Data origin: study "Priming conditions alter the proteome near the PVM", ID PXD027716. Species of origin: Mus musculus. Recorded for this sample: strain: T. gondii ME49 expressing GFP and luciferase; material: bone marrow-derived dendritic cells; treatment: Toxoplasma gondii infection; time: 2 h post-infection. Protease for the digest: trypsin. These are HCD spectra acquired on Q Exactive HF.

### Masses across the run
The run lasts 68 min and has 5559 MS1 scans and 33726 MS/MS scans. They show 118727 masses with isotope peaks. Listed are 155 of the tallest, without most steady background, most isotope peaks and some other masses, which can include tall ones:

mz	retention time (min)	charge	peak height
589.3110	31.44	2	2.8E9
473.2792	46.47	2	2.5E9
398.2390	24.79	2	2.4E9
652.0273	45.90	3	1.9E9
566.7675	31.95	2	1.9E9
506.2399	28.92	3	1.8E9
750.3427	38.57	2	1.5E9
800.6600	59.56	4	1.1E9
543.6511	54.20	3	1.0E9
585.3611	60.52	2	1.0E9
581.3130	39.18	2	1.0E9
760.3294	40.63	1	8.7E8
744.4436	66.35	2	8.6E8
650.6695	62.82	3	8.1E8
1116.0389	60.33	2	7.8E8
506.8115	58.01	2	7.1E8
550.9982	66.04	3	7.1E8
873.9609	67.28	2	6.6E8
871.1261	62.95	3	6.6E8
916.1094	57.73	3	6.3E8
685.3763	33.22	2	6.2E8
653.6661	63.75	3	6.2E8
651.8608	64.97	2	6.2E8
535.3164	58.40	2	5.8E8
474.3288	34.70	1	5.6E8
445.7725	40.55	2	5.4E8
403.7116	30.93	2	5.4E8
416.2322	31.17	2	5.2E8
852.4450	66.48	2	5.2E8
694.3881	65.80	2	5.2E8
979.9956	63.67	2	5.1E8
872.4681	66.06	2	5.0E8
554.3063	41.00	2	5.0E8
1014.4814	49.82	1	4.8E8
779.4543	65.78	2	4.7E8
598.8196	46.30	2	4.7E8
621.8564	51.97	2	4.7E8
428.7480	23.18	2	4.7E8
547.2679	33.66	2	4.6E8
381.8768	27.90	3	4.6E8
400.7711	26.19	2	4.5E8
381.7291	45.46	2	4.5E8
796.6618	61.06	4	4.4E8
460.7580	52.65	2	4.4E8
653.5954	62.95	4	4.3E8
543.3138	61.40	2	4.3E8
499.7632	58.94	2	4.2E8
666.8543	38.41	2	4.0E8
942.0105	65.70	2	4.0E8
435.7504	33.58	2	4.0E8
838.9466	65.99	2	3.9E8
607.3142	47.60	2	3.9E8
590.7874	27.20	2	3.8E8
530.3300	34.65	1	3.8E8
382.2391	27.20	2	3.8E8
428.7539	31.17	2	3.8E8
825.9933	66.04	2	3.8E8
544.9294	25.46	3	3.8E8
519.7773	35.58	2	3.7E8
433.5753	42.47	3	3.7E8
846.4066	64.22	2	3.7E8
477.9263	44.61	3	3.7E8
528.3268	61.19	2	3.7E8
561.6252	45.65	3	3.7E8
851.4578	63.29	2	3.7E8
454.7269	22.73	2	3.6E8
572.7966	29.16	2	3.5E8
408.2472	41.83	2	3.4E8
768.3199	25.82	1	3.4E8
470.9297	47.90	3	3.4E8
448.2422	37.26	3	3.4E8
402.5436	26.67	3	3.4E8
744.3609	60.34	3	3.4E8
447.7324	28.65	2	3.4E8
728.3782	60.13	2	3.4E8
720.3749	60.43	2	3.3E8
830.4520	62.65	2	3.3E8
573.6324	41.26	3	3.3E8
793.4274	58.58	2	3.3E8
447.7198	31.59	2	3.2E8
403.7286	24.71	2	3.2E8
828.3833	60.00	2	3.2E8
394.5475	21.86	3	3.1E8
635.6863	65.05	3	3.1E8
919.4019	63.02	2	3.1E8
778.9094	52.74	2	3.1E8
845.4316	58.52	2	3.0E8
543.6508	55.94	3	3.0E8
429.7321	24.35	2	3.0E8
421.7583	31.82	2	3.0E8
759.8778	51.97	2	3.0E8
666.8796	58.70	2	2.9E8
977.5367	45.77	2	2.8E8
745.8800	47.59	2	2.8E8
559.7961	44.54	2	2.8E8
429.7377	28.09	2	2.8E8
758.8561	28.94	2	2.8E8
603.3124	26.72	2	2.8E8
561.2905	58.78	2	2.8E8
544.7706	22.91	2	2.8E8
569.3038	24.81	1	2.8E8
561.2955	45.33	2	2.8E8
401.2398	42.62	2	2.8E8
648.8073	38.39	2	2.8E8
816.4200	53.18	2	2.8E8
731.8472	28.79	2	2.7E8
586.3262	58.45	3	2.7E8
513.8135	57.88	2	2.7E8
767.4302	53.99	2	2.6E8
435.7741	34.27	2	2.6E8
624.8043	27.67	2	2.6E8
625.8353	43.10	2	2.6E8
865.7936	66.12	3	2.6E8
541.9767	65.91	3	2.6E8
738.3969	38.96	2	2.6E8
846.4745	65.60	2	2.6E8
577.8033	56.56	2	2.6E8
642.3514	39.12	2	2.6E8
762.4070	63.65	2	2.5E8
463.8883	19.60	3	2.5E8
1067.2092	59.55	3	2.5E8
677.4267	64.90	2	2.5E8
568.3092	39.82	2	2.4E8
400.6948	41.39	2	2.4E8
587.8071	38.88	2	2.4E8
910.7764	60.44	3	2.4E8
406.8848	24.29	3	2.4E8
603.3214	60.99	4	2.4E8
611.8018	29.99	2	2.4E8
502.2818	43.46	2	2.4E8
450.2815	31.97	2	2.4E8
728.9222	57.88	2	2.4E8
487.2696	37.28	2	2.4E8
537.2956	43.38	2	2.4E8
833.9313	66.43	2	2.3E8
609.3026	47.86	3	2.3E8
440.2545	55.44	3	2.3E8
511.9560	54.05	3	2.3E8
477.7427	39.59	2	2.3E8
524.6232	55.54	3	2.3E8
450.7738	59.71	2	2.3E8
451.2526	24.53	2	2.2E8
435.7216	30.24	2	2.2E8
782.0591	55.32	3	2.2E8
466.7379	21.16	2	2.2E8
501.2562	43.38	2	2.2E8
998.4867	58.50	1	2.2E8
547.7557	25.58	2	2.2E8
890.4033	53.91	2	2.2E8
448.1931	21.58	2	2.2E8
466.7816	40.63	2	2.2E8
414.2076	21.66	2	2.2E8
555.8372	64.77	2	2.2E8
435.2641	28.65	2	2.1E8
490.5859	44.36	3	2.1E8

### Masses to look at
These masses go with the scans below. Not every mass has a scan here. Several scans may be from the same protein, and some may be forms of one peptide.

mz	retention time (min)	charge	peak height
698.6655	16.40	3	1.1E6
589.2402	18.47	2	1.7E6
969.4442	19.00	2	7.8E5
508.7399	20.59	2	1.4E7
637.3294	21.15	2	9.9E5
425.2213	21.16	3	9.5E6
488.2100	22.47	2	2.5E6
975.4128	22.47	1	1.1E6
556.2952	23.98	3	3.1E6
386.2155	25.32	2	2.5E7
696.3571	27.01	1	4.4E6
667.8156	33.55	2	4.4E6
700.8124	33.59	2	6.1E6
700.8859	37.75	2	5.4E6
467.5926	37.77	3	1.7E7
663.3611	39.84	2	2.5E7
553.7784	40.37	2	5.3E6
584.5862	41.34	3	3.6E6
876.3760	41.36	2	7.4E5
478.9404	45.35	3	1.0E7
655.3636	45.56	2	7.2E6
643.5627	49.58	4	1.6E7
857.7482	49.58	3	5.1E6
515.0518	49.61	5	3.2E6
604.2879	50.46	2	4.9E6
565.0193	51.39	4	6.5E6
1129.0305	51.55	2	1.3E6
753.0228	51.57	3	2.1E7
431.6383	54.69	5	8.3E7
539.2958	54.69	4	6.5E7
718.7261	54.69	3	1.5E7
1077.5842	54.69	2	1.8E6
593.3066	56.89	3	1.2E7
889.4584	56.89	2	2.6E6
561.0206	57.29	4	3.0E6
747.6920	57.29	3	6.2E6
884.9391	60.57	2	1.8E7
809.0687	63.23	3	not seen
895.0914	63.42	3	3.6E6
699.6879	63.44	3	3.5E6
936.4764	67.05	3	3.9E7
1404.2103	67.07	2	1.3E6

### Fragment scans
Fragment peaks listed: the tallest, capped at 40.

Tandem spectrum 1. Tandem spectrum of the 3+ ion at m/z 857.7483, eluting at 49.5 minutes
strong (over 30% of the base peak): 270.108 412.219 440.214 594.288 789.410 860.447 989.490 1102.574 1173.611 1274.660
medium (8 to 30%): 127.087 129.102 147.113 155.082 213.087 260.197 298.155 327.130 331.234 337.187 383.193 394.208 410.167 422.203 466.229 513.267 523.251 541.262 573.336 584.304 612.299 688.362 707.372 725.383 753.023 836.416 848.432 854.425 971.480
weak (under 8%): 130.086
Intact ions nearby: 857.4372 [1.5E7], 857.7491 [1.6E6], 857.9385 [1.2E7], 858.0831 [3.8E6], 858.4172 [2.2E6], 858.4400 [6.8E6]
Shortlist:
1. WKHEQGSIEM[Oxidation]FEHLVNSNELK (weak)
Protein: Deoxynucleoside triphosphate triphosphohydrolase SAMHD1 (Samhd1, Q60710), if the peptide is right
Ions assigned: 147.113 [y1]; 260.197 [y2]; 753.023 [y19^3+]; 129.102 [y1-H2O]; 130.086 [y1-NH3]; 298.155 [b2-NH3]; 836.416 [precursor-CH4SO^3+]
Likely co-fragmented peptide: GPDGLTALEATDNQAIK/2 at m/z 857.44, with 155.082 [b2]; 270.108 [b3]; 327.130 [b4]; 331.234 [y3]; 440.214 [b5]; 541.262 [b6]; 573.336 [y5]; 612.299 [b7]; 688.362 [y6]; 725.383 [b8]; 789.410 [y7]; 854.425 [b9]; 860.447 [y8]; 989.490 [y9]; 1102.574 [y10]; 1173.611 [y11]; 1274.660 [y12]

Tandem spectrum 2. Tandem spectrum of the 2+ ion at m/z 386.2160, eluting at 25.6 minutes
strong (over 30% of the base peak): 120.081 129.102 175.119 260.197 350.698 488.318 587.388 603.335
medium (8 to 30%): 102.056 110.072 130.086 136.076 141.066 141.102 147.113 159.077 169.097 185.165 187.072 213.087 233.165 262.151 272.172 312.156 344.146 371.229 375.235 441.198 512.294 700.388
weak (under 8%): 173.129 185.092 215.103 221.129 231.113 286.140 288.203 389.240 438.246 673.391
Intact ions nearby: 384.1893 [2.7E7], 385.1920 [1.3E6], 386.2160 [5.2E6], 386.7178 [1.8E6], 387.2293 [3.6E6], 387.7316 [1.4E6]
Shortlist:
1. APDVELK (very strong)
Protein: Deoxynucleoside triphosphate triphosphohydrolase SAMHD1 (Samhd1, Q60710)
Ions assigned: 147.113 [y1]; 260.197 [y2]; 389.240 [y3]; 603.335 [y5]; 700.388 [y6]; 350.698 [y6^2+]; 169.097 [b2]; 129.102 [y1-H2O]; 130.086 [y1-NH3]; 371.229 [y3-H2O]; 141.102 [a2]; 312.156 [internal PDV]; 344.146 [internal DVE]; 441.198 [internal PDVE]; 102.056 [imm. E]

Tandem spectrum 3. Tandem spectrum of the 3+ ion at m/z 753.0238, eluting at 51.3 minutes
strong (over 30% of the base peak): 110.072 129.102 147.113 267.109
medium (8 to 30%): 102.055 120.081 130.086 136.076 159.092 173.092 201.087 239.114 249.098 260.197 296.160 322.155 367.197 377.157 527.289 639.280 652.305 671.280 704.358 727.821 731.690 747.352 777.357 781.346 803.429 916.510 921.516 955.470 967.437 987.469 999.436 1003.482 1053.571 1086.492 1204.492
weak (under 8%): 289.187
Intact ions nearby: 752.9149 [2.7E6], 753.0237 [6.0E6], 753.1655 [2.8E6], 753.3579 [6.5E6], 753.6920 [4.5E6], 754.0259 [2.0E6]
Shortlist:
1. HEQGSIEM[Oxidation]FEHLVNSNELK (very strong)
Protein: Deoxynucleoside triphosphate triphosphohydrolase SAMHD1 (Samhd1, Q60710)
Ions assigned: 147.113 [y1]; 260.197 [y2]; 704.358 [y6]; 803.429 [y7]; 916.510 [y8]; 1053.571 [y9]; 527.289 [y9^2+]; 267.109 [b2]; 652.305 [b6]; 781.346 [b7]; 1204.492 [b10]; 671.280 [b11^2+]; 727.821 [b12^2+]; 777.357 [b13^2+]; 999.436 [b17^2+]; 129.102 [y1-H2O]; 130.086 [y1-NH3]; 987.469 [y17-NH3^2+]; 249.098 [b2-H2O]; 377.157 [b3-H2O]; 239.114 [a2]; 731.690 [precursor-CH4SO^3+]; 747.352 [precursor-NH3^3+]; 102.055 [imm. E]; 110.072 [imm. H]; 120.081 [imm. F]

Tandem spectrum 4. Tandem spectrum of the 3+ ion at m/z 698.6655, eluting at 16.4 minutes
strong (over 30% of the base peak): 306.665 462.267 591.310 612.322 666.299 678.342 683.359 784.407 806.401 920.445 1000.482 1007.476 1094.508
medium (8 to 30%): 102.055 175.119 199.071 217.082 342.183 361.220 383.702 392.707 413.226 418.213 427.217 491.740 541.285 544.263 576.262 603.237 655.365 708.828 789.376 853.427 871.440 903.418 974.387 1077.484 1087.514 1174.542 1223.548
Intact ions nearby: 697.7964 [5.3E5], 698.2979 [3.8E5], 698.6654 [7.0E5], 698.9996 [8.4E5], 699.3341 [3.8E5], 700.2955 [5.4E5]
Shortlist:
1. RQQQAATSESSNQSETSVR (very strong)
Protein: E3 ubiquitin-protein ligase HUWE1 (Huwe1, Q7TMY8)
Ions assigned: 175.119 [y1]; 361.220 [y3]; 462.267 [y4]; 591.310 [y5]; 678.342 [y6]; 806.401 [y7]; 920.445 [y8]; 1007.476 [y9]; 1094.508 [y10]; 1223.548 [y11]; 413.226 [b3]; 541.285 [b4]; 612.322 [b5]; 306.665 [b5^2+]; 683.359 [b6]; 342.183 [b6^2+]; 784.407 [b7]; 392.707 [b7^2+]; 871.440 [b8]; 1000.482 [b9]; 1087.514 [b10]; 544.263 [b10^2+]; 1174.542 [b11]; 708.828 [b13^2+]; 789.376 [y7-NH3]; 903.418 [y8-NH3]; 1077.484 [y10-NH3]; 383.702 [b7-H2O^2+]; 853.427 [b8-H2O]; 427.217 [b8-H2O^2+]; 491.740 [b9-H2O^2+]; 655.365 [a6]; 199.071 [internal SE-H2O]; 217.082 [internal SE]; 102.055 [imm. E]

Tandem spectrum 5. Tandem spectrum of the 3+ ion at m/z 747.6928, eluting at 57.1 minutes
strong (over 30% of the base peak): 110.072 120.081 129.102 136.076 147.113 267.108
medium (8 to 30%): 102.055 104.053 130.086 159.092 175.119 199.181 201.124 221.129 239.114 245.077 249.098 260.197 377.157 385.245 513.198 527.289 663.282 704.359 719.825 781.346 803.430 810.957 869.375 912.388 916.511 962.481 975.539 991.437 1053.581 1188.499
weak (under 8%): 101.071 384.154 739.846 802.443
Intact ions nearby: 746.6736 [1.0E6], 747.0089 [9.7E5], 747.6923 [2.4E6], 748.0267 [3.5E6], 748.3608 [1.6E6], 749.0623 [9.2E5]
Compared with scan 3, the neutral mass is about 15.99 Da lighter. Recurring here: scan 3's b2, b7, y1, y2, y6, y7, y8 and y9^2+. Shifted by that mass, divided by the ion's charge: that scan's b10 to 1188.499, b11^2+ to 663.282, b12^2+ to 719.825, b17^2+ to 991.437.
Shortlist:
1. HEQGSIEMFEHLVNSNELK (very strong)
Protein: Deoxynucleoside triphosphate triphosphohydrolase SAMHD1 (Samhd1, Q60710)
Ions assigned: 147.113 [y1]; 260.197 [y2]; 704.359 [y6]; 803.430 [y7]; 916.511 [y8]; 527.289 [y9^2+]; 267.108 [b2]; 781.346 [b7]; 912.388 [b8]; 1188.499 [b10]; 663.282 [b11^2+]; 719.825 [b12^2+]; 991.437 [b17^2+]; 129.102 [y1-H2O]; 130.086 [y1-NH3]; 249.098 [b2-H2O]; 377.157 [b3-H2O]; 239.114 [a2]; 201.124 [internal SI]; 101.071 [imm. Q]; 102.055 [imm. E]; 104.053 [imm. M]; 110.072 [imm. H]; 120.081 [imm. F]

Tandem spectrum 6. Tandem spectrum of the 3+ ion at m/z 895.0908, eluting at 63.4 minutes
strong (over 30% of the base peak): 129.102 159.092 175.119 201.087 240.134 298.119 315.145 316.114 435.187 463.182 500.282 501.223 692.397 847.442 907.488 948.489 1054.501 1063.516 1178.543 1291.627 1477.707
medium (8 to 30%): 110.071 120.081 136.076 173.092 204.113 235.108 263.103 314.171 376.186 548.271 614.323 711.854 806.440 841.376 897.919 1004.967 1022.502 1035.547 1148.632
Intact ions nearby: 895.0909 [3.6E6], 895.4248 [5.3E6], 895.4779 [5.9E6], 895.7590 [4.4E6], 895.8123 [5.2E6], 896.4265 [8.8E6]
Shortlist:
1. AEDFIVDVINVDYGM[Oxidation]EDKNPIDR (strong)
Protein: Deoxynucleoside triphosphate triphosphohydrolase SAMHD1 (Samhd1, Q60710)
Ions assigned: 175.119 [y1]; 500.282 [y4]; 614.323 [y5]; 841.376 [y14^2+]; 897.919 [y15^2+]; 1004.967 [y17^2+]; 1054.501 [y18^2+]; 201.087 [b2]; 316.114 [b3]; 463.182 [b4]; 1022.502 [y18-CH4SO^2+]; 173.092 [a2]; 435.187 [a4]; 314.171 [internal VDV]; 376.186 [internal DFI]; 120.081 [imm. F]; 136.076 [imm. Y]
Likely co-fragmented peptide: EKLEAYQHLFYLLQTNPTYLAK/3 at m/z 895.14, with 692.397 [y6]; 806.440 [y7]; 907.488 [y8]; 1035.547 [y9]; 1148.632 [y10]

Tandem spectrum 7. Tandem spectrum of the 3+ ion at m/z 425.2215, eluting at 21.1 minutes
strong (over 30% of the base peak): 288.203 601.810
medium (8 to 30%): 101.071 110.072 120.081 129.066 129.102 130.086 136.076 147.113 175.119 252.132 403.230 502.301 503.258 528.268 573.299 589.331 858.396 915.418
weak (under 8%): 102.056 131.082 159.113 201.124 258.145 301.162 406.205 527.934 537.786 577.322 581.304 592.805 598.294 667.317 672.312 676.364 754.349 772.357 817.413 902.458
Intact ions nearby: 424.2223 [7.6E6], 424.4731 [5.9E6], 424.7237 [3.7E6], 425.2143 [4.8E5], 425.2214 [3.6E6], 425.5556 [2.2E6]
Shortlist:
1. AGSRPESSVDLR (very strong)
Protein: ArhGAP9 (Arhgap9, Q1HDU4)
Ions assigned: 175.119 [y1]; 288.203 [y2]; 403.230 [y3]; 502.301 [y4]; 589.331 [y5]; 676.364 [y6]; 902.458 [y8]; 573.299 [y10^2+]; 601.810 [y11^2+]; 129.066 [b2]; 598.294 [b6]; 772.357 [b8]; 592.805 [y11-H2O^2+]; 667.317 [b7-H2O]; 754.349 [b8-H2O]; 101.071 [a2]; 301.162 [internal GSR]; 102.056 [imm. E]

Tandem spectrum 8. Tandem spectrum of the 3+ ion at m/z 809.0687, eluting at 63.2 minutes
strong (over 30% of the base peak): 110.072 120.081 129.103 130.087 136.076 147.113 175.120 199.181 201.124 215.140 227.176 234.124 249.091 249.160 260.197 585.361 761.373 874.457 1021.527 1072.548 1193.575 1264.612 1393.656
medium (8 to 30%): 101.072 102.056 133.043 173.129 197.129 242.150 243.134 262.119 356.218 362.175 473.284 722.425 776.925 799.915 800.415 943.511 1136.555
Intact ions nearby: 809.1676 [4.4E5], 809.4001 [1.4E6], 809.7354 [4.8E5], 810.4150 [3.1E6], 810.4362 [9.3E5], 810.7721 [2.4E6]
Shortlist:
1. M[Oxidation]TLLHFLAELC[Carbamidomethyl]ENDHPEVLK (strong)
Protein: Protein diaphanous homolog 1 (Diaph1, O08808)
Ions assigned: 147.113 [y1]; 260.197 [y2]; 585.361 [y5]; 722.425 [y6]; 249.091 [b2]; 362.175 [b3]; 943.511 [b8]; 1072.548 [b9]; 129.103 [y1-H2O]; 130.087 [y1-NH3]; 102.056 [imm. E]; 110.072 [imm. H]; 120.081 [imm. F]; 133.043 [imm. C(cam)]

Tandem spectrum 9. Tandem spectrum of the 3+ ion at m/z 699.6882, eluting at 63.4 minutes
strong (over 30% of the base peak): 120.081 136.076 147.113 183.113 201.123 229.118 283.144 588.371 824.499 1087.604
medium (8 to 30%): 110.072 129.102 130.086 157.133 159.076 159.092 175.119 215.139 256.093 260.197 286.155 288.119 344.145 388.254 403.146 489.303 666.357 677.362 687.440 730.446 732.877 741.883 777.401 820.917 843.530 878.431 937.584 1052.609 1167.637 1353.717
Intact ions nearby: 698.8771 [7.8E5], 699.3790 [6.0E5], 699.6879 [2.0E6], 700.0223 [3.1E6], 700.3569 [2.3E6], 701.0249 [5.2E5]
Shortlist:
1. LDLDSAEWDDIHVVTGALK (very strong)
Protein: ArhGAP9 (Arhgap9, Q1HDU4)
Ions assigned: 147.113 [y1]; 260.197 [y2]; 388.254 [y4]; 489.303 [y5]; 588.371 [y6]; 687.440 [y7]; 824.499 [y8]; 937.584 [y9]; 1052.609 [y10]; 1167.637 [y11]; 1353.717 [y12]; 677.362 [y12^2+]; 741.883 [y13^2+]; 777.401 [y14^2+]; 820.917 [y15^2+]; 878.431 [y16^2+]; 229.118 [b2]; 129.102 [y1-H2O]; 130.086 [y1-NH3]; 732.877 [y13-H2O^2+]; 201.123 [a2]; 159.076 [internal SA]; 288.119 [internal SAE]; 344.145 [internal DLD]; 403.146 [internal DSAE]; 110.072 [imm. H]; 159.092 [imm. W]

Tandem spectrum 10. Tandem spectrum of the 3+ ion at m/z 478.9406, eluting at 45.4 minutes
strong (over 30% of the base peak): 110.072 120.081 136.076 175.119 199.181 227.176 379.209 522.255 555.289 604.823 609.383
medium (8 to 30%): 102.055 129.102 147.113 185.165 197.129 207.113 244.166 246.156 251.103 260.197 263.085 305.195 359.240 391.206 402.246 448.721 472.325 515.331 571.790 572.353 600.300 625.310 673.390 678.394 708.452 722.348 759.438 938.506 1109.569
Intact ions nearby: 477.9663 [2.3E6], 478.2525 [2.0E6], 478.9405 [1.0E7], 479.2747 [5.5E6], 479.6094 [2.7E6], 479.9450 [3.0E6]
Shortlist:
1. LLVGNDDVHIIAR (very strong)
Protein: E3 ubiquitin-protein ligase HUWE1 (Huwe1, Q7TMY8)
Ions assigned: 175.119 [y1]; 246.156 [y2]; 359.240 [y3]; 472.325 [y4]; 609.383 [y5]; 305.195 [y5^2+]; 708.452 [y6]; 938.506 [y8]; 1109.569 [y10]; 555.289 [y10^2+]; 604.823 [y11^2+]; 227.176 [b2]; 199.181 [a2]; 110.072 [imm. H]

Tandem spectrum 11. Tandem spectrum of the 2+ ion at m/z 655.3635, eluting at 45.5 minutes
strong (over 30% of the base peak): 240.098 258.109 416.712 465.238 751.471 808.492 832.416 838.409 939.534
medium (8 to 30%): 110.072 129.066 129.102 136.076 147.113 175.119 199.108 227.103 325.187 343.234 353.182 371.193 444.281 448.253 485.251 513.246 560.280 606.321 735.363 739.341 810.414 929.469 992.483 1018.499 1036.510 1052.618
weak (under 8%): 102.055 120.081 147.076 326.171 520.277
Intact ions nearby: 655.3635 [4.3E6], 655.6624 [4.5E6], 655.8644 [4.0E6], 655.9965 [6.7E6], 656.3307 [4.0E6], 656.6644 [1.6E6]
Shortlist:
1. EQIMGPPITPVK (very strong)
Protein: Deoxynucleoside triphosphate triphosphohydrolase SAMHD1 (Samhd1, Q60710)
Ions assigned: 147.113 [y1]; 343.234 [y3]; 444.281 [y4]; 751.471 [y7]; 808.492 [y8]; 939.534 [y9]; 1052.618 [y10]; 258.109 [b2]; 371.193 [b3]; 129.102 [y1-H2O]; 240.098 [b2-H2O]; 353.182 [b3-H2O]; 102.055 [a1]
Likely co-fragmented peptide: LFDHPEVPTPPESASVSR/3 at m/z 655.66, with 175.119 [y1]; 448.253 [y4]; 513.246 [b4]; 606.321 [y6]; 735.363 [y7]; 739.341 [b6]; 832.416 [y8]; 838.409 [b7]; 929.469 [y9]; 1036.510 [b9]

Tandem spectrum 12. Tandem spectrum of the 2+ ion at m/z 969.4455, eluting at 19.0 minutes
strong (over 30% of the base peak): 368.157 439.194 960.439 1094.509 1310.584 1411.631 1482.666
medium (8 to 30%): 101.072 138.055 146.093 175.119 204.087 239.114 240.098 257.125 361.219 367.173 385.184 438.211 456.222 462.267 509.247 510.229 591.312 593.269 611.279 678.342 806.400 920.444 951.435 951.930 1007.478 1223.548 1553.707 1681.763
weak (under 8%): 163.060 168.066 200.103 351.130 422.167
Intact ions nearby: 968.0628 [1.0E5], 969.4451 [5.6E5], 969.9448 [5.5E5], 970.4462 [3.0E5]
Against scan 4, this peptide measures about 156.10 Da lighter. The peaks in common include that scan's y4, y5, y6, y7, y8, y9, y10 and y11. Shifted by that mass: that scan's b3 to 257.125 (b2 here), b4 to 385.184 (b3 here), b5 to 456.222 (b4 here).
Shortlist:
1. QQQAATSESSNQSETSVR (very strong)
Protein: E3 ubiquitin-protein ligase HUWE1 (Huwe1, Q7TMY8)
Ions assigned: 175.119 [y1]; 361.219 [y3]; 462.267 [y4]; 591.312 [y5]; 678.342 [y6]; 806.400 [y7]; 920.444 [y8]; 1007.478 [y9]; 1094.509 [y10]; 1223.548 [y11]; 1310.584 [y12]; 1411.631 [y13]; 1482.666 [y14]; 1553.707 [y15]; 1681.763 [y16]; 257.125 [b2]; 385.184 [b3]; 456.222 [b4]; 239.114 [b2-H2O]; 240.098 [b2-NH3]; 367.173 [b3-H2O]; 368.157 [b3-NH3]; 438.211 [b4-H2O]; 439.194 [b4-NH3]; 509.247 [b5-H2O]; 510.229 [b5-NH3]; 611.279 [b6-NH3]; 101.072 [a1]; 960.439 [precursor-H2O^2+]; 200.103 [internal QA]

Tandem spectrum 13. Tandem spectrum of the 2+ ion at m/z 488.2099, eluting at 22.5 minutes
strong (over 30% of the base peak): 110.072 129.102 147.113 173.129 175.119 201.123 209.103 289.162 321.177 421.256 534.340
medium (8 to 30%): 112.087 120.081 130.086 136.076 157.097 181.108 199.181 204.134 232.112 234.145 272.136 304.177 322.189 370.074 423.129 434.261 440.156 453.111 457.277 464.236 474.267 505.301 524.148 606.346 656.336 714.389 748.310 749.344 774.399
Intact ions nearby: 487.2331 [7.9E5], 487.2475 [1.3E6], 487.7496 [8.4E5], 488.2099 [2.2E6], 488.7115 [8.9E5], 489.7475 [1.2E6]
Shortlist:
1. C[Trioxidation]AM[Oxidation]TALSSK (strong)
Protein: T-complex protein 1 subunit eta (Cct7, P80313)
Ions assigned: 147.113 [y1]; 234.145 [y2]; 321.177 [y3]; 434.261 [y4]; 505.301 [y5]; 606.346 [y6]; 370.074 [b3]; 129.102 [y1-H2O]; 130.086 [y1-NH3]; 453.111 [b4-H2O]; 524.148 [b5-H2O]

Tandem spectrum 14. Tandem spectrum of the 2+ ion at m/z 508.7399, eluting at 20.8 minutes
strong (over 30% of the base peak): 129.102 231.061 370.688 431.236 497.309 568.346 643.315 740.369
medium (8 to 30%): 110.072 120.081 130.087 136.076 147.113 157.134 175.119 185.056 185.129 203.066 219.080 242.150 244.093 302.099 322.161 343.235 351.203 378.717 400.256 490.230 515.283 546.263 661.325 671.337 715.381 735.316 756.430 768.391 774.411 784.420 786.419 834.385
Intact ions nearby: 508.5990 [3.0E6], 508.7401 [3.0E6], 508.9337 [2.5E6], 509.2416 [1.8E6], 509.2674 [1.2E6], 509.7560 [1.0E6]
Shortlist:
1. DDAM[Oxidation]APGPVK (very strong)
Protein: Protein diaphanous homolog 1 (Diaph1, O08808)
Ions assigned: 147.113 [y1]; 343.235 [y3]; 400.256 [y4]; 497.309 [y5]; 568.346 [y6]; 715.381 [y7]; 786.419 [y8]; 231.061 [b2]; 302.099 [b3]; 129.102 [y1-H2O]; 130.087 [y1-NH3]; 203.066 [a2]; 351.203 [internal PGPV]

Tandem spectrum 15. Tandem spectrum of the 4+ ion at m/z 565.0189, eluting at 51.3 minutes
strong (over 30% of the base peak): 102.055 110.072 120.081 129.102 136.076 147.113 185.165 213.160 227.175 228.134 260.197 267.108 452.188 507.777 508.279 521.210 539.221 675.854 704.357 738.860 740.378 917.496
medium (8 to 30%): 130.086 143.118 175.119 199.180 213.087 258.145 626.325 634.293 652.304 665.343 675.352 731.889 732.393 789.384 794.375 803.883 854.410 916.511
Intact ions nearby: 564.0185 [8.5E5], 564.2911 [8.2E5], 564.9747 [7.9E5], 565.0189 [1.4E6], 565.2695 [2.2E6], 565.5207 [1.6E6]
The same neutral mass as scan 3, at another charge and at about the same time. The peaks in common include that scan's b2, b6, y1, y2, y6 and y8.
Shortlist:
1. HEQGSIEM[Oxidation]FEHLVNSNELK (very strong)
Protein: Deoxynucleoside triphosphate triphosphohydrolase SAMHD1 (Samhd1, Q60710)
Ions assigned: 147.113 [y1]; 260.197 [y2]; 704.357 [y6]; 916.511 [y8]; 665.343 [y11^2+]; 738.860 [y12^2+]; 267.108 [b2]; 452.188 [b4]; 539.221 [b5]; 652.304 [b6]; 129.102 [y1-H2O]; 130.086 [y1-NH3]; 794.375 [y13-H2O^2+]; 521.210 [b5-H2O]; 634.293 [b6-H2O]; 185.165 [internal LV-CO]; 213.160 [internal LV]; 258.145 [internal GSI]; 102.055 [imm. E]; 110.072 [imm. H]; 120.081 [imm. F]

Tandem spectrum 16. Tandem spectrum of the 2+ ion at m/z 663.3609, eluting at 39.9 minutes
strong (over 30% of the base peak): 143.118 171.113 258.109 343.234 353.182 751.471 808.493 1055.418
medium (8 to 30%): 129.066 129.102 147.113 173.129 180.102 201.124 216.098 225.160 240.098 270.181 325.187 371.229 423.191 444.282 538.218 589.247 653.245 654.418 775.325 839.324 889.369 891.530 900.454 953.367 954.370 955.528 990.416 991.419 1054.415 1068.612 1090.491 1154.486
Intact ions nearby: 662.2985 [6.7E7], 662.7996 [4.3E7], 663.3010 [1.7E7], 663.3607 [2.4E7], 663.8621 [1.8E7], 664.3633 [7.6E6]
Relative to scan 11, the neutral mass is about 15.99 Da heavier. Recurring here: that scan's b2, y1, y3, y4, y7 and y8. Moved by the same mass: that scan's y9 to 955.528, y10 to 1068.612.
Shortlist:
1. EQIM[Oxidation]GPPITPVK (very strong)
Protein: Deoxynucleoside triphosphate triphosphohydrolase SAMHD1 (Samhd1, Q60710)
Ions assigned: 147.113 [y1]; 343.234 [y3]; 444.282 [y4]; 654.418 [y6]; 751.471 [y7]; 808.493 [y8]; 955.528 [y9]; 1068.612 [y10]; 258.109 [b2]; 129.102 [y1-H2O]; 891.530 [y9-CH4SO]; 240.098 [b2-H2O]; 353.182 [b3-H2O]

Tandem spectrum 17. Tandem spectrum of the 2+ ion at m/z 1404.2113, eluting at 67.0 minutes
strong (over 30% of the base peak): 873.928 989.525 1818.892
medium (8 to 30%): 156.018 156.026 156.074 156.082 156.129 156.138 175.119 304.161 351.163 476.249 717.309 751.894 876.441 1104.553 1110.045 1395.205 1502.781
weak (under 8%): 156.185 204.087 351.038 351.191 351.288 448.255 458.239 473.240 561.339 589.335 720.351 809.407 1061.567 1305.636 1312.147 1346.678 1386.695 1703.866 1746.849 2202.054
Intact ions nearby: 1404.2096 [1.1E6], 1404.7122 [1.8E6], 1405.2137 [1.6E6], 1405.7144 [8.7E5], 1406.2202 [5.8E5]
Shortlist:
1. IAGSFLPFLDEDRLEDLGVSSLEER (very strong)
Protein: Deoxynucleoside triphosphate triphosphohydrolase SAMHD1 (Samhd1, Q60710)
Ions assigned: 175.119 [y1]; 304.161 [y2]; 720.351 [y6]; 876.441 [y8]; 989.525 [y9]; 1104.553 [y10]; 1346.678 [y12]; 1502.781 [y13]; 751.894 [y13^2+]; 809.407 [y14^2+]; 1746.849 [y15]; 873.928 [y15^2+]; 1110.045 [y19^2+]; 1312.147 [y23^2+]; 476.249 [b5]; 589.335 [b6]; 1061.567 [b10]; 1305.636 [b12]; 1703.866 [b15]; 1818.892 [b16]; 2202.054 [y19-NH3]; 458.239 [b5-H2O]; 448.255 [a5]; 561.339 [a6]; 1395.205 [precursor-H2O^2+]; 473.240 [internal PFLD]; 717.309 [internal PFLDED]

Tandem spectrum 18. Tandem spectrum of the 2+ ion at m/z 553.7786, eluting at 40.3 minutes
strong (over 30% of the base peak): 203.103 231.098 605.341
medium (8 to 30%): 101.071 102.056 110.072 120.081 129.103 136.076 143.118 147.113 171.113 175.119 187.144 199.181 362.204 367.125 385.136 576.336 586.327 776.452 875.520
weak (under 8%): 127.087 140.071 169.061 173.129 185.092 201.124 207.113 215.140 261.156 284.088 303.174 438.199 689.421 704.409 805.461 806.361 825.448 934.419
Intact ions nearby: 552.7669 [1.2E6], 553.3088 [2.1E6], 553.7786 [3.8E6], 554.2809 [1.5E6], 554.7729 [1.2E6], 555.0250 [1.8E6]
Shortlist:
1. EGDTVPSFVR (strong)
Protein: ArhGAP9 (Arhgap9, Q1HDU4)
Ions assigned: 175.119 [y1]; 605.341 [y5]; 303.174 [y5^2+]; 704.409 [y6]; 805.461 [y7]; 169.061 [b2-H2O]; 284.088 [b3-H2O]; 385.136 [b4-H2O]; 102.056 [a1]; 120.081 [imm. F]
Likely co-fragmented peptide: TEVSLTLTNK/2 at m/z 553.31, with 147.113 [y1]; 231.098 [b2]; 261.156 [y2]; 362.204 [y3]; 576.336 [y5]; 689.421 [y6]; 776.452 [y7]; 875.520 [y8]

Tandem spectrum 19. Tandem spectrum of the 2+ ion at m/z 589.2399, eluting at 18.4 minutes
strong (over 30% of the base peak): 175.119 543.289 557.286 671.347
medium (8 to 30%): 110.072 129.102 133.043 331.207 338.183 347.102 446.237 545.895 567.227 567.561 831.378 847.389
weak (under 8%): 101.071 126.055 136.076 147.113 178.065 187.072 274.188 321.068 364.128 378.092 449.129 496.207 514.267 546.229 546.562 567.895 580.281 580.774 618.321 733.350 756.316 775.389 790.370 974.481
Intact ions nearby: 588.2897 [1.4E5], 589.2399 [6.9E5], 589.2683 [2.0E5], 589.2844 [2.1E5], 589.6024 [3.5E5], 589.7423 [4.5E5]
Shortlist: no confident match

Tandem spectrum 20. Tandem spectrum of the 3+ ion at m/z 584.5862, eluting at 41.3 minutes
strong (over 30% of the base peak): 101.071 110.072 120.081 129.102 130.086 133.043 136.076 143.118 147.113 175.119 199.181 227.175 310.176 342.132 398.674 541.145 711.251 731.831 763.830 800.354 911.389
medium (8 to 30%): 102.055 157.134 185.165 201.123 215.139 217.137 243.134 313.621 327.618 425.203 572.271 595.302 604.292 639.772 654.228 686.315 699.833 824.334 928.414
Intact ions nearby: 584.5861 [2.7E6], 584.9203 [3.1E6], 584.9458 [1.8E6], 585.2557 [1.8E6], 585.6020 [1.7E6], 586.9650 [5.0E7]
Shortlist:
1. DC[Trioxidation]HHLGIQNNFDYK (strong)
Protein: Deoxynucleoside triphosphate triphosphohydrolase SAMHD1 (Samhd1, Q60710)
Ions assigned: 147.113 [y1]; 310.176 [y2]; 425.203 [y3]; 572.271 [y4]; 686.315 [y5]; 800.354 [y6]; 928.414 [y7]; 541.145 [b4]; 654.228 [b5]; 327.618 [b5^2+]; 711.251 [b6]; 824.334 [b7]; 129.102 [y1-H2O]; 130.086 [y1-NH3]; 911.389 [y7-NH3]; 101.071 [imm. Q]; 110.072 [imm. H]; 120.081 [imm. F]; 136.076 [imm. Y]

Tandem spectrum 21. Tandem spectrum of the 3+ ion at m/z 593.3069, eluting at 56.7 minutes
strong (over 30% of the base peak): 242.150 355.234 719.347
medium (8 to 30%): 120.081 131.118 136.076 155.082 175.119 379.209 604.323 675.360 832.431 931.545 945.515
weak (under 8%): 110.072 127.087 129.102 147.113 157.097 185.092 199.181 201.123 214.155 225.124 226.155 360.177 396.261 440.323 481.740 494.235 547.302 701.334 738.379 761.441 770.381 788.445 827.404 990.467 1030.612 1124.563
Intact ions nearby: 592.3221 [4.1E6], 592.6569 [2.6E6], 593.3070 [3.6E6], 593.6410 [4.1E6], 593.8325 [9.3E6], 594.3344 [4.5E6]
Shortlist:
1. FEHSLGVGYLAGC[Carbamidomethyl]LVR (strong)
Protein: Deoxynucleoside triphosphate triphosphohydrolase SAMHD1 (Samhd1, Q60710)
Ions assigned: 175.119 [y1]; 547.302 [y4]; 604.323 [y5]; 675.360 [y6]; 788.445 [y7]; 770.381 [b7]; 827.404 [b8]; 990.467 [b9]; 242.150 [internal LAG]; 110.072 [imm. H]; 120.081 [imm. F]; 136.076 [imm. Y]

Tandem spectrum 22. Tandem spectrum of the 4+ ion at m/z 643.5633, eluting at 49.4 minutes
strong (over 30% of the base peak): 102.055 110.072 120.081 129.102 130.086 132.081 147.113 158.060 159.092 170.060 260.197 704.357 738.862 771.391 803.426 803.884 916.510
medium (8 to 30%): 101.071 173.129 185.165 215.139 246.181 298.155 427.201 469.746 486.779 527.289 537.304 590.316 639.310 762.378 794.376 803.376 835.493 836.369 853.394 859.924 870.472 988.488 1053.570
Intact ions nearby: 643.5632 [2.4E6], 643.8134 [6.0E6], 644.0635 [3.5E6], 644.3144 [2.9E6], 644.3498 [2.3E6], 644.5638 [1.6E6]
Relative to scan 3, this peptide measures about 314.17 Da heavier. Recurring here: scan 3's y1, y2, y6, y7, y8, y9 and y9^2+.
Shortlist:
1. WKHEQGSIEM[Oxidation]FEHLVNSNELK (very strong)
Protein: Deoxynucleoside triphosphate triphosphohydrolase SAMHD1 (Samhd1, Q60710)
Ions assigned: 147.113 [y1]; 260.197 [y2]; 590.316 [y5]; 704.357 [y6]; 803.426 [y7]; 916.510 [y8]; 1053.570 [y9]; 527.289 [y9^2+]; 738.862 [y12^2+]; 803.376 [y13^2+]; 859.924 [y14^2+]; 853.394 [b7]; 427.201 [b7^2+]; 129.102 [y1-H2O]; 130.086 [y1-NH3]; 794.376 [y13-H2O^2+]; 298.155 [b2-NH3]; 836.369 [b7-NH3]; 639.310 [precursor-NH3^4+]; 101.071 [imm. Q]; 102.055 [imm. E]; 110.072 [imm. H]; 120.081 [imm. F]; 159.092 [imm. W]

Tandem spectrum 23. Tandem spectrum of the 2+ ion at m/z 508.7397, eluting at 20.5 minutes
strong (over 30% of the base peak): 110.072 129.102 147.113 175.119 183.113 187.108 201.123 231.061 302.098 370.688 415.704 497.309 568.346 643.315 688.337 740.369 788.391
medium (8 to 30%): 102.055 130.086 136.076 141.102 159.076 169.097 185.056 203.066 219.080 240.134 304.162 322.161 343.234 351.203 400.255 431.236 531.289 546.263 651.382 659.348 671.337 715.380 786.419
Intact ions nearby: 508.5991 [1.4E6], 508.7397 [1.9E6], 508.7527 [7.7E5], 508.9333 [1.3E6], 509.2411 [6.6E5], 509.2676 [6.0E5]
Same precursor as scan 14 and at about the same time. Shared peaks include scan 14's b3, y1, y3, y4, y5, y6, y7 and y8.
Shortlist:
1. DDAM[Oxidation]APGPVK (very strong)
Protein: Protein diaphanous homolog 1 (Diaph1, O08808)
Ions assigned: 147.113 [y1]; 343.234 [y3]; 400.255 [y4]; 497.309 [y5]; 568.346 [y6]; 715.380 [y7]; 786.419 [y8]; 231.061 [b2]; 302.098 [b3]; 129.102 [y1-H2O]; 130.086 [y1-NH3]; 651.382 [y7-CH4SO]; 203.066 [a2]; 351.203 [internal PGPV]

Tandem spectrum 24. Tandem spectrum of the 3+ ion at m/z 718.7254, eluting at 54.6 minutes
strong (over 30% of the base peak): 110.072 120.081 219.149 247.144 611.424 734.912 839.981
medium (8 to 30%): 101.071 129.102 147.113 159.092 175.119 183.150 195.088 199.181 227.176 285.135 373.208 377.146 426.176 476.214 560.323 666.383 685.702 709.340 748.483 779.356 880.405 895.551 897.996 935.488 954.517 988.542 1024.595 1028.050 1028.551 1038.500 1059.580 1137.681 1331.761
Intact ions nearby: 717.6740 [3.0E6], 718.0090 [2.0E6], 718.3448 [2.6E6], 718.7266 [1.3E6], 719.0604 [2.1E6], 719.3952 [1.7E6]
Shortlist:
1. VFNDPIHGHIEFHPLLIR (very strong)
Protein: Deoxynucleoside triphosphate triphosphohydrolase SAMHD1 (Samhd1, Q60710)
Ions assigned: 175.119 [y1]; 611.424 [y5]; 748.483 [y6]; 895.551 [y7]; 1024.595 [y8]; 1137.681 [y9]; 1331.761 [y11]; 666.383 [y11^2+]; 734.912 [y12^2+]; 839.981 [y14^2+]; 954.517 [y16^2+]; 1028.050 [y17^2+]; 685.702 [y17^3+]; 247.144 [b2]; 476.214 [b4]; 219.149 [a2]; 195.088 [internal HG]; 199.181 [internal LL-CO]; 227.176 [internal LL]; 285.135 [internal FH]; 377.146 [internal FND]; 110.072 [imm. H]; 120.081 [imm. F]; 1028.551 [y17^2+ isotope]

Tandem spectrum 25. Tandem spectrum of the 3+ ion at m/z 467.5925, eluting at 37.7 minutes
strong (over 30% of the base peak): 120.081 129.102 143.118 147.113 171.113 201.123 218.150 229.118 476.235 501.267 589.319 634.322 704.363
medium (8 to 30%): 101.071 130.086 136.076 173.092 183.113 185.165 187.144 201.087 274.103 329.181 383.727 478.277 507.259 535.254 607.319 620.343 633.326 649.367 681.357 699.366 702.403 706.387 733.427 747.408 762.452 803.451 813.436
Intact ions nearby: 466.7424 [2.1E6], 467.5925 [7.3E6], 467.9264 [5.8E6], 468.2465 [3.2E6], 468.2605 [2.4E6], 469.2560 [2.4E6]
Shortlist:
1. KSEGVPTILEEAK (very strong)
Protein: Protein diaphanous homolog 1 (Diaph1, O08808)
Ions assigned: 147.113 [y1]; 218.150 [y2]; 476.235 [y4]; 589.319 [y5]; 702.403 [y6]; 803.451 [y7]; 173.092 [b3^2+]; 501.267 [b5]; 699.366 [b7]; 129.102 [y1-H2O]; 130.086 [y1-NH3]; 201.123 [y2-NH3]; 329.181 [y3-H2O]; 681.357 [b7-H2O]; 201.087 [internal EA]; 274.103 [internal SEG]

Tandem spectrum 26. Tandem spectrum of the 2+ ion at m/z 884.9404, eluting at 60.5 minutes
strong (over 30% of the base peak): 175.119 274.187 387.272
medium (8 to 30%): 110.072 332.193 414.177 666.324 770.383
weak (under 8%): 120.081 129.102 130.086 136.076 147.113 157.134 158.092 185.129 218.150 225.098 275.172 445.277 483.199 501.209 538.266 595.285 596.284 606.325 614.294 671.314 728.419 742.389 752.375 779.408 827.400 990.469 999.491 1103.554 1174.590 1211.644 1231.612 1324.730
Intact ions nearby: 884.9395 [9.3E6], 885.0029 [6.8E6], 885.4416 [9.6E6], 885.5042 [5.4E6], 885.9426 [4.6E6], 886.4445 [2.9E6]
Against scan 21, the neutral mass is about 9.03 Da lighter. Recurring here: scan 21's b7, b8, b9 and y1. Shifted by that mass: that scan's y4 to 538.266, y5 to 595.285, y6 to 666.324, y7 to 779.408.
Shortlist:
1. FEHSLGVGYLAGC[Trioxidation]LVR (strong)
Protein: Deoxynucleoside triphosphate triphosphohydrolase SAMHD1 (Samhd1, Q60710)
Ions assigned: 175.119 [y1]; 274.187 [y2]; 387.272 [y3]; 538.266 [y4]; 595.285 [y5]; 666.324 [y6]; 779.408 [y7]; 999.491 [y9]; 414.177 [b3]; 501.209 [b4]; 614.294 [b5]; 671.314 [b6]; 770.383 [b7]; 827.400 [b8]; 990.469 [b9]; 1103.554 [b10]; 1174.590 [b11]; 1231.612 [b12]; 158.092 [y1-NH3]; 483.199 [b4-H2O]; 596.284 [b5-H2O]; 752.375 [b7-H2O]; 742.389 [a7]; 157.134 [internal LA-CO]; 185.129 [internal LA]; 225.098 [internal HS]; 110.072 [imm. H]; 120.081 [imm. F]; 136.076 [imm. Y]

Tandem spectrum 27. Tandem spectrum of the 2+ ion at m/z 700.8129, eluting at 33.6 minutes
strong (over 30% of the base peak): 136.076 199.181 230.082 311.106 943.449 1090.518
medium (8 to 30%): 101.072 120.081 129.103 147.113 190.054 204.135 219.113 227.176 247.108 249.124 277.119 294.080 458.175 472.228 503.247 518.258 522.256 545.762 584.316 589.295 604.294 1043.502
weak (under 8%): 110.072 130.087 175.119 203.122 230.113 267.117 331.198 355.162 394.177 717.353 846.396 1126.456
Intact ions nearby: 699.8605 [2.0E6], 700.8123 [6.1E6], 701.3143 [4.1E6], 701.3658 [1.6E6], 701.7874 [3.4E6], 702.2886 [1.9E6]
Shortlist:
1. YM[Oxidation]FPEQAGQEGK (very strong)
Protein: ArhGAP9 (Arhgap9, Q1HDU4)
Ions assigned: 147.113 [y1]; 204.135 [y2]; 518.258 [y5]; 589.295 [y6]; 717.353 [y7]; 846.396 [y8]; 943.449 [y9]; 472.228 [y9^2+]; 1090.518 [y10]; 545.762 [y10^2+]; 311.106 [b2]; 458.175 [b3]; 129.103 [y1-H2O]; 130.087 [y1-NH3]; 247.108 [b2-CH4SO]; 394.177 [b3-CH4SO]; 355.162 [internal PEQ]; 101.072 [imm. Q]; 120.081 [imm. F]; 136.076 [imm. Y]

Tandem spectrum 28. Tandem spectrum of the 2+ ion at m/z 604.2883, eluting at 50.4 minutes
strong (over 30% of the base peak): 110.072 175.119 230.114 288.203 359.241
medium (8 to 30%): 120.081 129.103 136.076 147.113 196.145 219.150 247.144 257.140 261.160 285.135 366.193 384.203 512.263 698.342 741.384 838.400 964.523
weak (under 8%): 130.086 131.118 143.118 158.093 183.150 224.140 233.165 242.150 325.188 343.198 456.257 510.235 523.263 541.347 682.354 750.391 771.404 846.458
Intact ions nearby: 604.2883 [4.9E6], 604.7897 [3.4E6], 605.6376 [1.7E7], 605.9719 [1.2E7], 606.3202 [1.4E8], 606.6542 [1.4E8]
Shortlist:
1. HFVQWC[Trioxidation]ALR (strong)
Protein: Deoxynucleoside triphosphate triphosphohydrolase SAMHD1 (Samhd1, Q60710)
Ions assigned: 175.119 [y1]; 288.203 [y2]; 359.241 [y3]; 510.235 [y4]; 285.135 [b2]; 384.203 [b3]; 512.263 [b4]; 698.342 [b5]; 158.093 [y1-NH3]; 366.193 [b3-H2O]; 257.140 [a2]; 219.150 [internal FV-CO]; 247.144 [internal FV]; 110.072 [imm. H]; 120.081 [imm. F]

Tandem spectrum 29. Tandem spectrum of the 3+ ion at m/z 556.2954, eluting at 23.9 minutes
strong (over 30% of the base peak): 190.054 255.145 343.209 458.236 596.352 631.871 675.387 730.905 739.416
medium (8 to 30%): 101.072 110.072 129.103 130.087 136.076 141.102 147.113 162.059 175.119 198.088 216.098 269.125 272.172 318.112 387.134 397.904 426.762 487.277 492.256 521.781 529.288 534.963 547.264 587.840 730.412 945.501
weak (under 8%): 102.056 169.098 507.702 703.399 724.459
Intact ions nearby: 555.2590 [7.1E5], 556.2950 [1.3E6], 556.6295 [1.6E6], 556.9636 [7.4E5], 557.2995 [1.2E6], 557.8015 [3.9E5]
Shortlist:
1. [Acetyl]-M[Oxidation]QSAPLEQPAKRPR (very strong)
Protein: Deoxynucleoside triphosphate triphosphohydrolase SAMHD1 (Samhd1, Q60710)
Ions assigned: 175.119 [y1]; 272.172 [y2]; 724.459 [y6]; 426.762 [y7^2+]; 596.352 [y10^2+]; 631.871 [y11^2+]; 675.387 [y12^2+]; 739.416 [y13^2+]; 190.054 [b1]; 318.112 [b2]; 255.145 [y2-NH3]; 587.840 [y10-NH3^2+]; 730.412 [y13-H2O^2+]; 730.905 [y13-NH3^2+]; 387.134 [b3-H2O]; 162.059 [a1]; 534.963 [precursor-CH4SO^3+]; 141.102 [internal AP-CO]; 169.098 [internal AP]; 198.088 [internal QS-H2O]; 216.098 [internal QS]; 101.072 [imm. Q]; 102.056 [imm. E]

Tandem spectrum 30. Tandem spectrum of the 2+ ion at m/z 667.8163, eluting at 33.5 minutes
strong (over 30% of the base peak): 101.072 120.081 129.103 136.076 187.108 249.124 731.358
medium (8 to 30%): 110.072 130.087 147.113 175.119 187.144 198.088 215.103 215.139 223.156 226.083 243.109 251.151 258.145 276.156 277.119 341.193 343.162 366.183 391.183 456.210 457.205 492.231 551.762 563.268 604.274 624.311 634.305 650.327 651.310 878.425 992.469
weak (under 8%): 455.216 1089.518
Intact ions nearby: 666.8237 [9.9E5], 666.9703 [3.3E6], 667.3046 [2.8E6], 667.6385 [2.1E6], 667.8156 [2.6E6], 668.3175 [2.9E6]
Shortlist:
1. DVQNFPAATDEK (very strong)
Protein: Protein diaphanous homolog 1 (Diaph1, O08808)
Ions assigned: 147.113 [y1]; 276.156 [y2]; 391.183 [y3]; 492.231 [y4]; 563.268 [y5]; 634.305 [y6]; 731.358 [y7]; 366.183 [y7^2+]; 878.425 [y8]; 992.469 [y9]; 215.103 [b2]; 343.162 [b3]; 457.205 [b4]; 604.274 [b5]; 129.103 [y1-H2O]; 130.087 [y1-NH3]; 258.145 [y2-H2O]; 551.762 [y10-H2O^2+]; 187.108 [a2]; 243.109 [internal QN]; 456.210 [internal PAATD]; 101.072 [imm. Q]; 120.081 [imm. F]

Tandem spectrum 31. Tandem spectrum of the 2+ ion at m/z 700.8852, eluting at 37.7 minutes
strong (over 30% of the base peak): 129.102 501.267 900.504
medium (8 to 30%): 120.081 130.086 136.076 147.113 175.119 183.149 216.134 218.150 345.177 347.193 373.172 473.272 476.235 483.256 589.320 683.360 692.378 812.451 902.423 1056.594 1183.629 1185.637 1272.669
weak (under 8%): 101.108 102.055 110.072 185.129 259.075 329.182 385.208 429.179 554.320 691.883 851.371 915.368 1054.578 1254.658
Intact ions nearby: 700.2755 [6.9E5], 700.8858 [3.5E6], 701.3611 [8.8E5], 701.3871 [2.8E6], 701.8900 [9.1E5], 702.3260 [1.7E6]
The same neutral mass as scan 25, in a different charge state and at about the same time. Shared peaks include that scan's b5, y1, y2, y4 and y5.
Shortlist:
1. KSEGVPTILEEAK (very strong)
Protein: Protein diaphanous homolog 1 (Diaph1, O08808)
Ions assigned: 147.113 [y1]; 218.150 [y2]; 347.193 [y3]; 476.235 [y4]; 589.320 [y5]; 900.504 [y8]; 1056.594 [y10]; 1185.637 [y11]; 1272.669 [y12]; 216.134 [b2]; 345.177 [b3]; 501.267 [b5]; 812.451 [b8]; 1054.578 [b10]; 1183.629 [b11]; 1254.658 [b12]; 129.102 [y1-H2O]; 130.086 [y1-NH3]; 329.182 [y3-H2O]; 483.256 [b5-H2O]; 101.108 [a1]; 473.272 [a5]; 691.883 [precursor-H2O^2+]; 692.378 [precursor-NH3^2+]; 373.172 [internal SEGV]; 554.320 [internal PTILE]; 683.360 [internal PTILEE]; 102.055 [imm. E]

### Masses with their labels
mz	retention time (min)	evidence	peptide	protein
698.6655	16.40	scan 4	RQQQAATSESSNQSETSVR	Huwe1
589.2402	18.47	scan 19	unknown	-
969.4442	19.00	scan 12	QQQAATSESSNQSETSVR	Huwe1
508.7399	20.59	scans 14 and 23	DDAM[Oxidation]APGPVK	Diaph1
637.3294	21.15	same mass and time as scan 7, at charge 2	AGSRPESSVDLR	Arhgap9
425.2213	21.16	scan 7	AGSRPESSVDLR	Arhgap9
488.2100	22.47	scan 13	C[Trioxidation]AM[Oxidation]TALSSK	Cct7
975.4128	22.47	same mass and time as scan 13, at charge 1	C[Trioxidation]AM[Oxidation]TALSSK	Cct7
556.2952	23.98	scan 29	[Acetyl]-M[Oxidation]QSAPLEQPAKRPR	Samhd1
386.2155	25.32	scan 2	APDVELK	Samhd1
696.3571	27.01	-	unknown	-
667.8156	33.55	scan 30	DVQNFPAATDEK	Diaph1
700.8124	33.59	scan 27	YM[Oxidation]FPEQAGQEGK	Arhgap9
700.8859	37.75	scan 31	KSEGVPTILEEAK	Diaph1
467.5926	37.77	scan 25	KSEGVPTILEEAK	Diaph1
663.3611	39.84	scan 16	EQIM[Oxidation]GPPITPVK	Samhd1
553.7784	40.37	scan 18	EGDTVPSFVR	Arhgap9
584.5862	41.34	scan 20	DC[Trioxidation]HHLGIQNNFDYK	Samhd1
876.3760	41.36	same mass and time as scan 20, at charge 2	DC[Trioxidation]HHLGIQNNFDYK	Samhd1
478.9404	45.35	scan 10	LLVGNDDVHIIAR	Huwe1
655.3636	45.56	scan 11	EQIMGPPITPVK	Samhd1
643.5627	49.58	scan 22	WKHEQGSIEM[Oxidation]FEHLVNSNELK	Samhd1
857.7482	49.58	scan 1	WKHEQGSIEM[Oxidation]FEHLVNSNELK (uncertain)	Samhd1, if the peptide is right
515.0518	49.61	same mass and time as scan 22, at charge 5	WKHEQGSIEM[Oxidation]FEHLVNSNELK	Samhd1
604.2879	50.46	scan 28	HFVQWC[Trioxidation]ALR	Samhd1
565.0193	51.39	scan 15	HEQGSIEM[Oxidation]FEHLVNSNELK	Samhd1
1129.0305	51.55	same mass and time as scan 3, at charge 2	HEQGSIEM[Oxidation]FEHLVNSNELK	Samhd1
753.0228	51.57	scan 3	HEQGSIEM[Oxidation]FEHLVNSNELK	Samhd1
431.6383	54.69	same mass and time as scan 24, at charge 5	VFNDPIHGHIEFHPLLIR	Samhd1
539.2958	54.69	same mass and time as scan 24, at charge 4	VFNDPIHGHIEFHPLLIR	Samhd1
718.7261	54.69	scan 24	VFNDPIHGHIEFHPLLIR	Samhd1
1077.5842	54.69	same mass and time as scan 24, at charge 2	VFNDPIHGHIEFHPLLIR	Samhd1
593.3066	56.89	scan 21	FEHSLGVGYLAGC[Carbamidomethyl]LVR	Samhd1
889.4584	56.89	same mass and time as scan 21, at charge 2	FEHSLGVGYLAGC[Carbamidomethyl]LVR	Samhd1
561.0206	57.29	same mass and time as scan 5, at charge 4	HEQGSIEMFEHLVNSNELK	Samhd1
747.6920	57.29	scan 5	HEQGSIEMFEHLVNSNELK	Samhd1
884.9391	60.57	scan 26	FEHSLGVGYLAGC[Trioxidation]LVR	Samhd1
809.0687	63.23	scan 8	M[Oxidation]TLLHFLAELC[Carbamidomethyl]ENDHPEVLK	Diaph1
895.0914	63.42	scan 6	AEDFIVDVINVDYGM[Oxidation]EDKNPIDR	Samhd1
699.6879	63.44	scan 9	LDLDSAEWDDIHVVTGALK	Arhgap9
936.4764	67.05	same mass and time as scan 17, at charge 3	IAGSFLPFLDEDRLEDLGVSSLEER	Samhd1
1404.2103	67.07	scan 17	IAGSFLPFLDEDRLEDLGVSSLEER	Samhd1

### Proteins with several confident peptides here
- Scans 2, 3, 5, 6, 11, 15, 16, 17, 20, 21, 22, 24, 26, 28 and 29: 11 peptides of Deoxynucleoside triphosphate triphosphohydrolase SAMHD1 (Samhd1, Q60710). These scans cover residues 32-45, 105-129, 149-166, 197-212, 263-283, 302-313, 351-364, 530-559 and 610-618 of its 658 residues. Scan 1 may belong here too.
- Scans 4, 10 and 12: 3 peptides of E3 ubiquitin-protein ligase HUWE1 (Huwe1, Q7TMY8). These scans cover residues 2606-2618 and 3788-3806 of its 4377 residues.
- Scans 7, 9, 18 and 27: 4 peptides of ArhGAP9 (Arhgap9, Q1HDU4). These scans cover residues 288-299, 449-458 and 503-533 of its 648 residues.
- Scans 8, 14, 23, 25, 30 and 31: 4 peptides of Protein diaphanous homolog 1 (Diaph1, O08808). These scans cover residues 1000-1019, 1055-1066, 1223-1232 and 1236-1248 of its 1255 residues.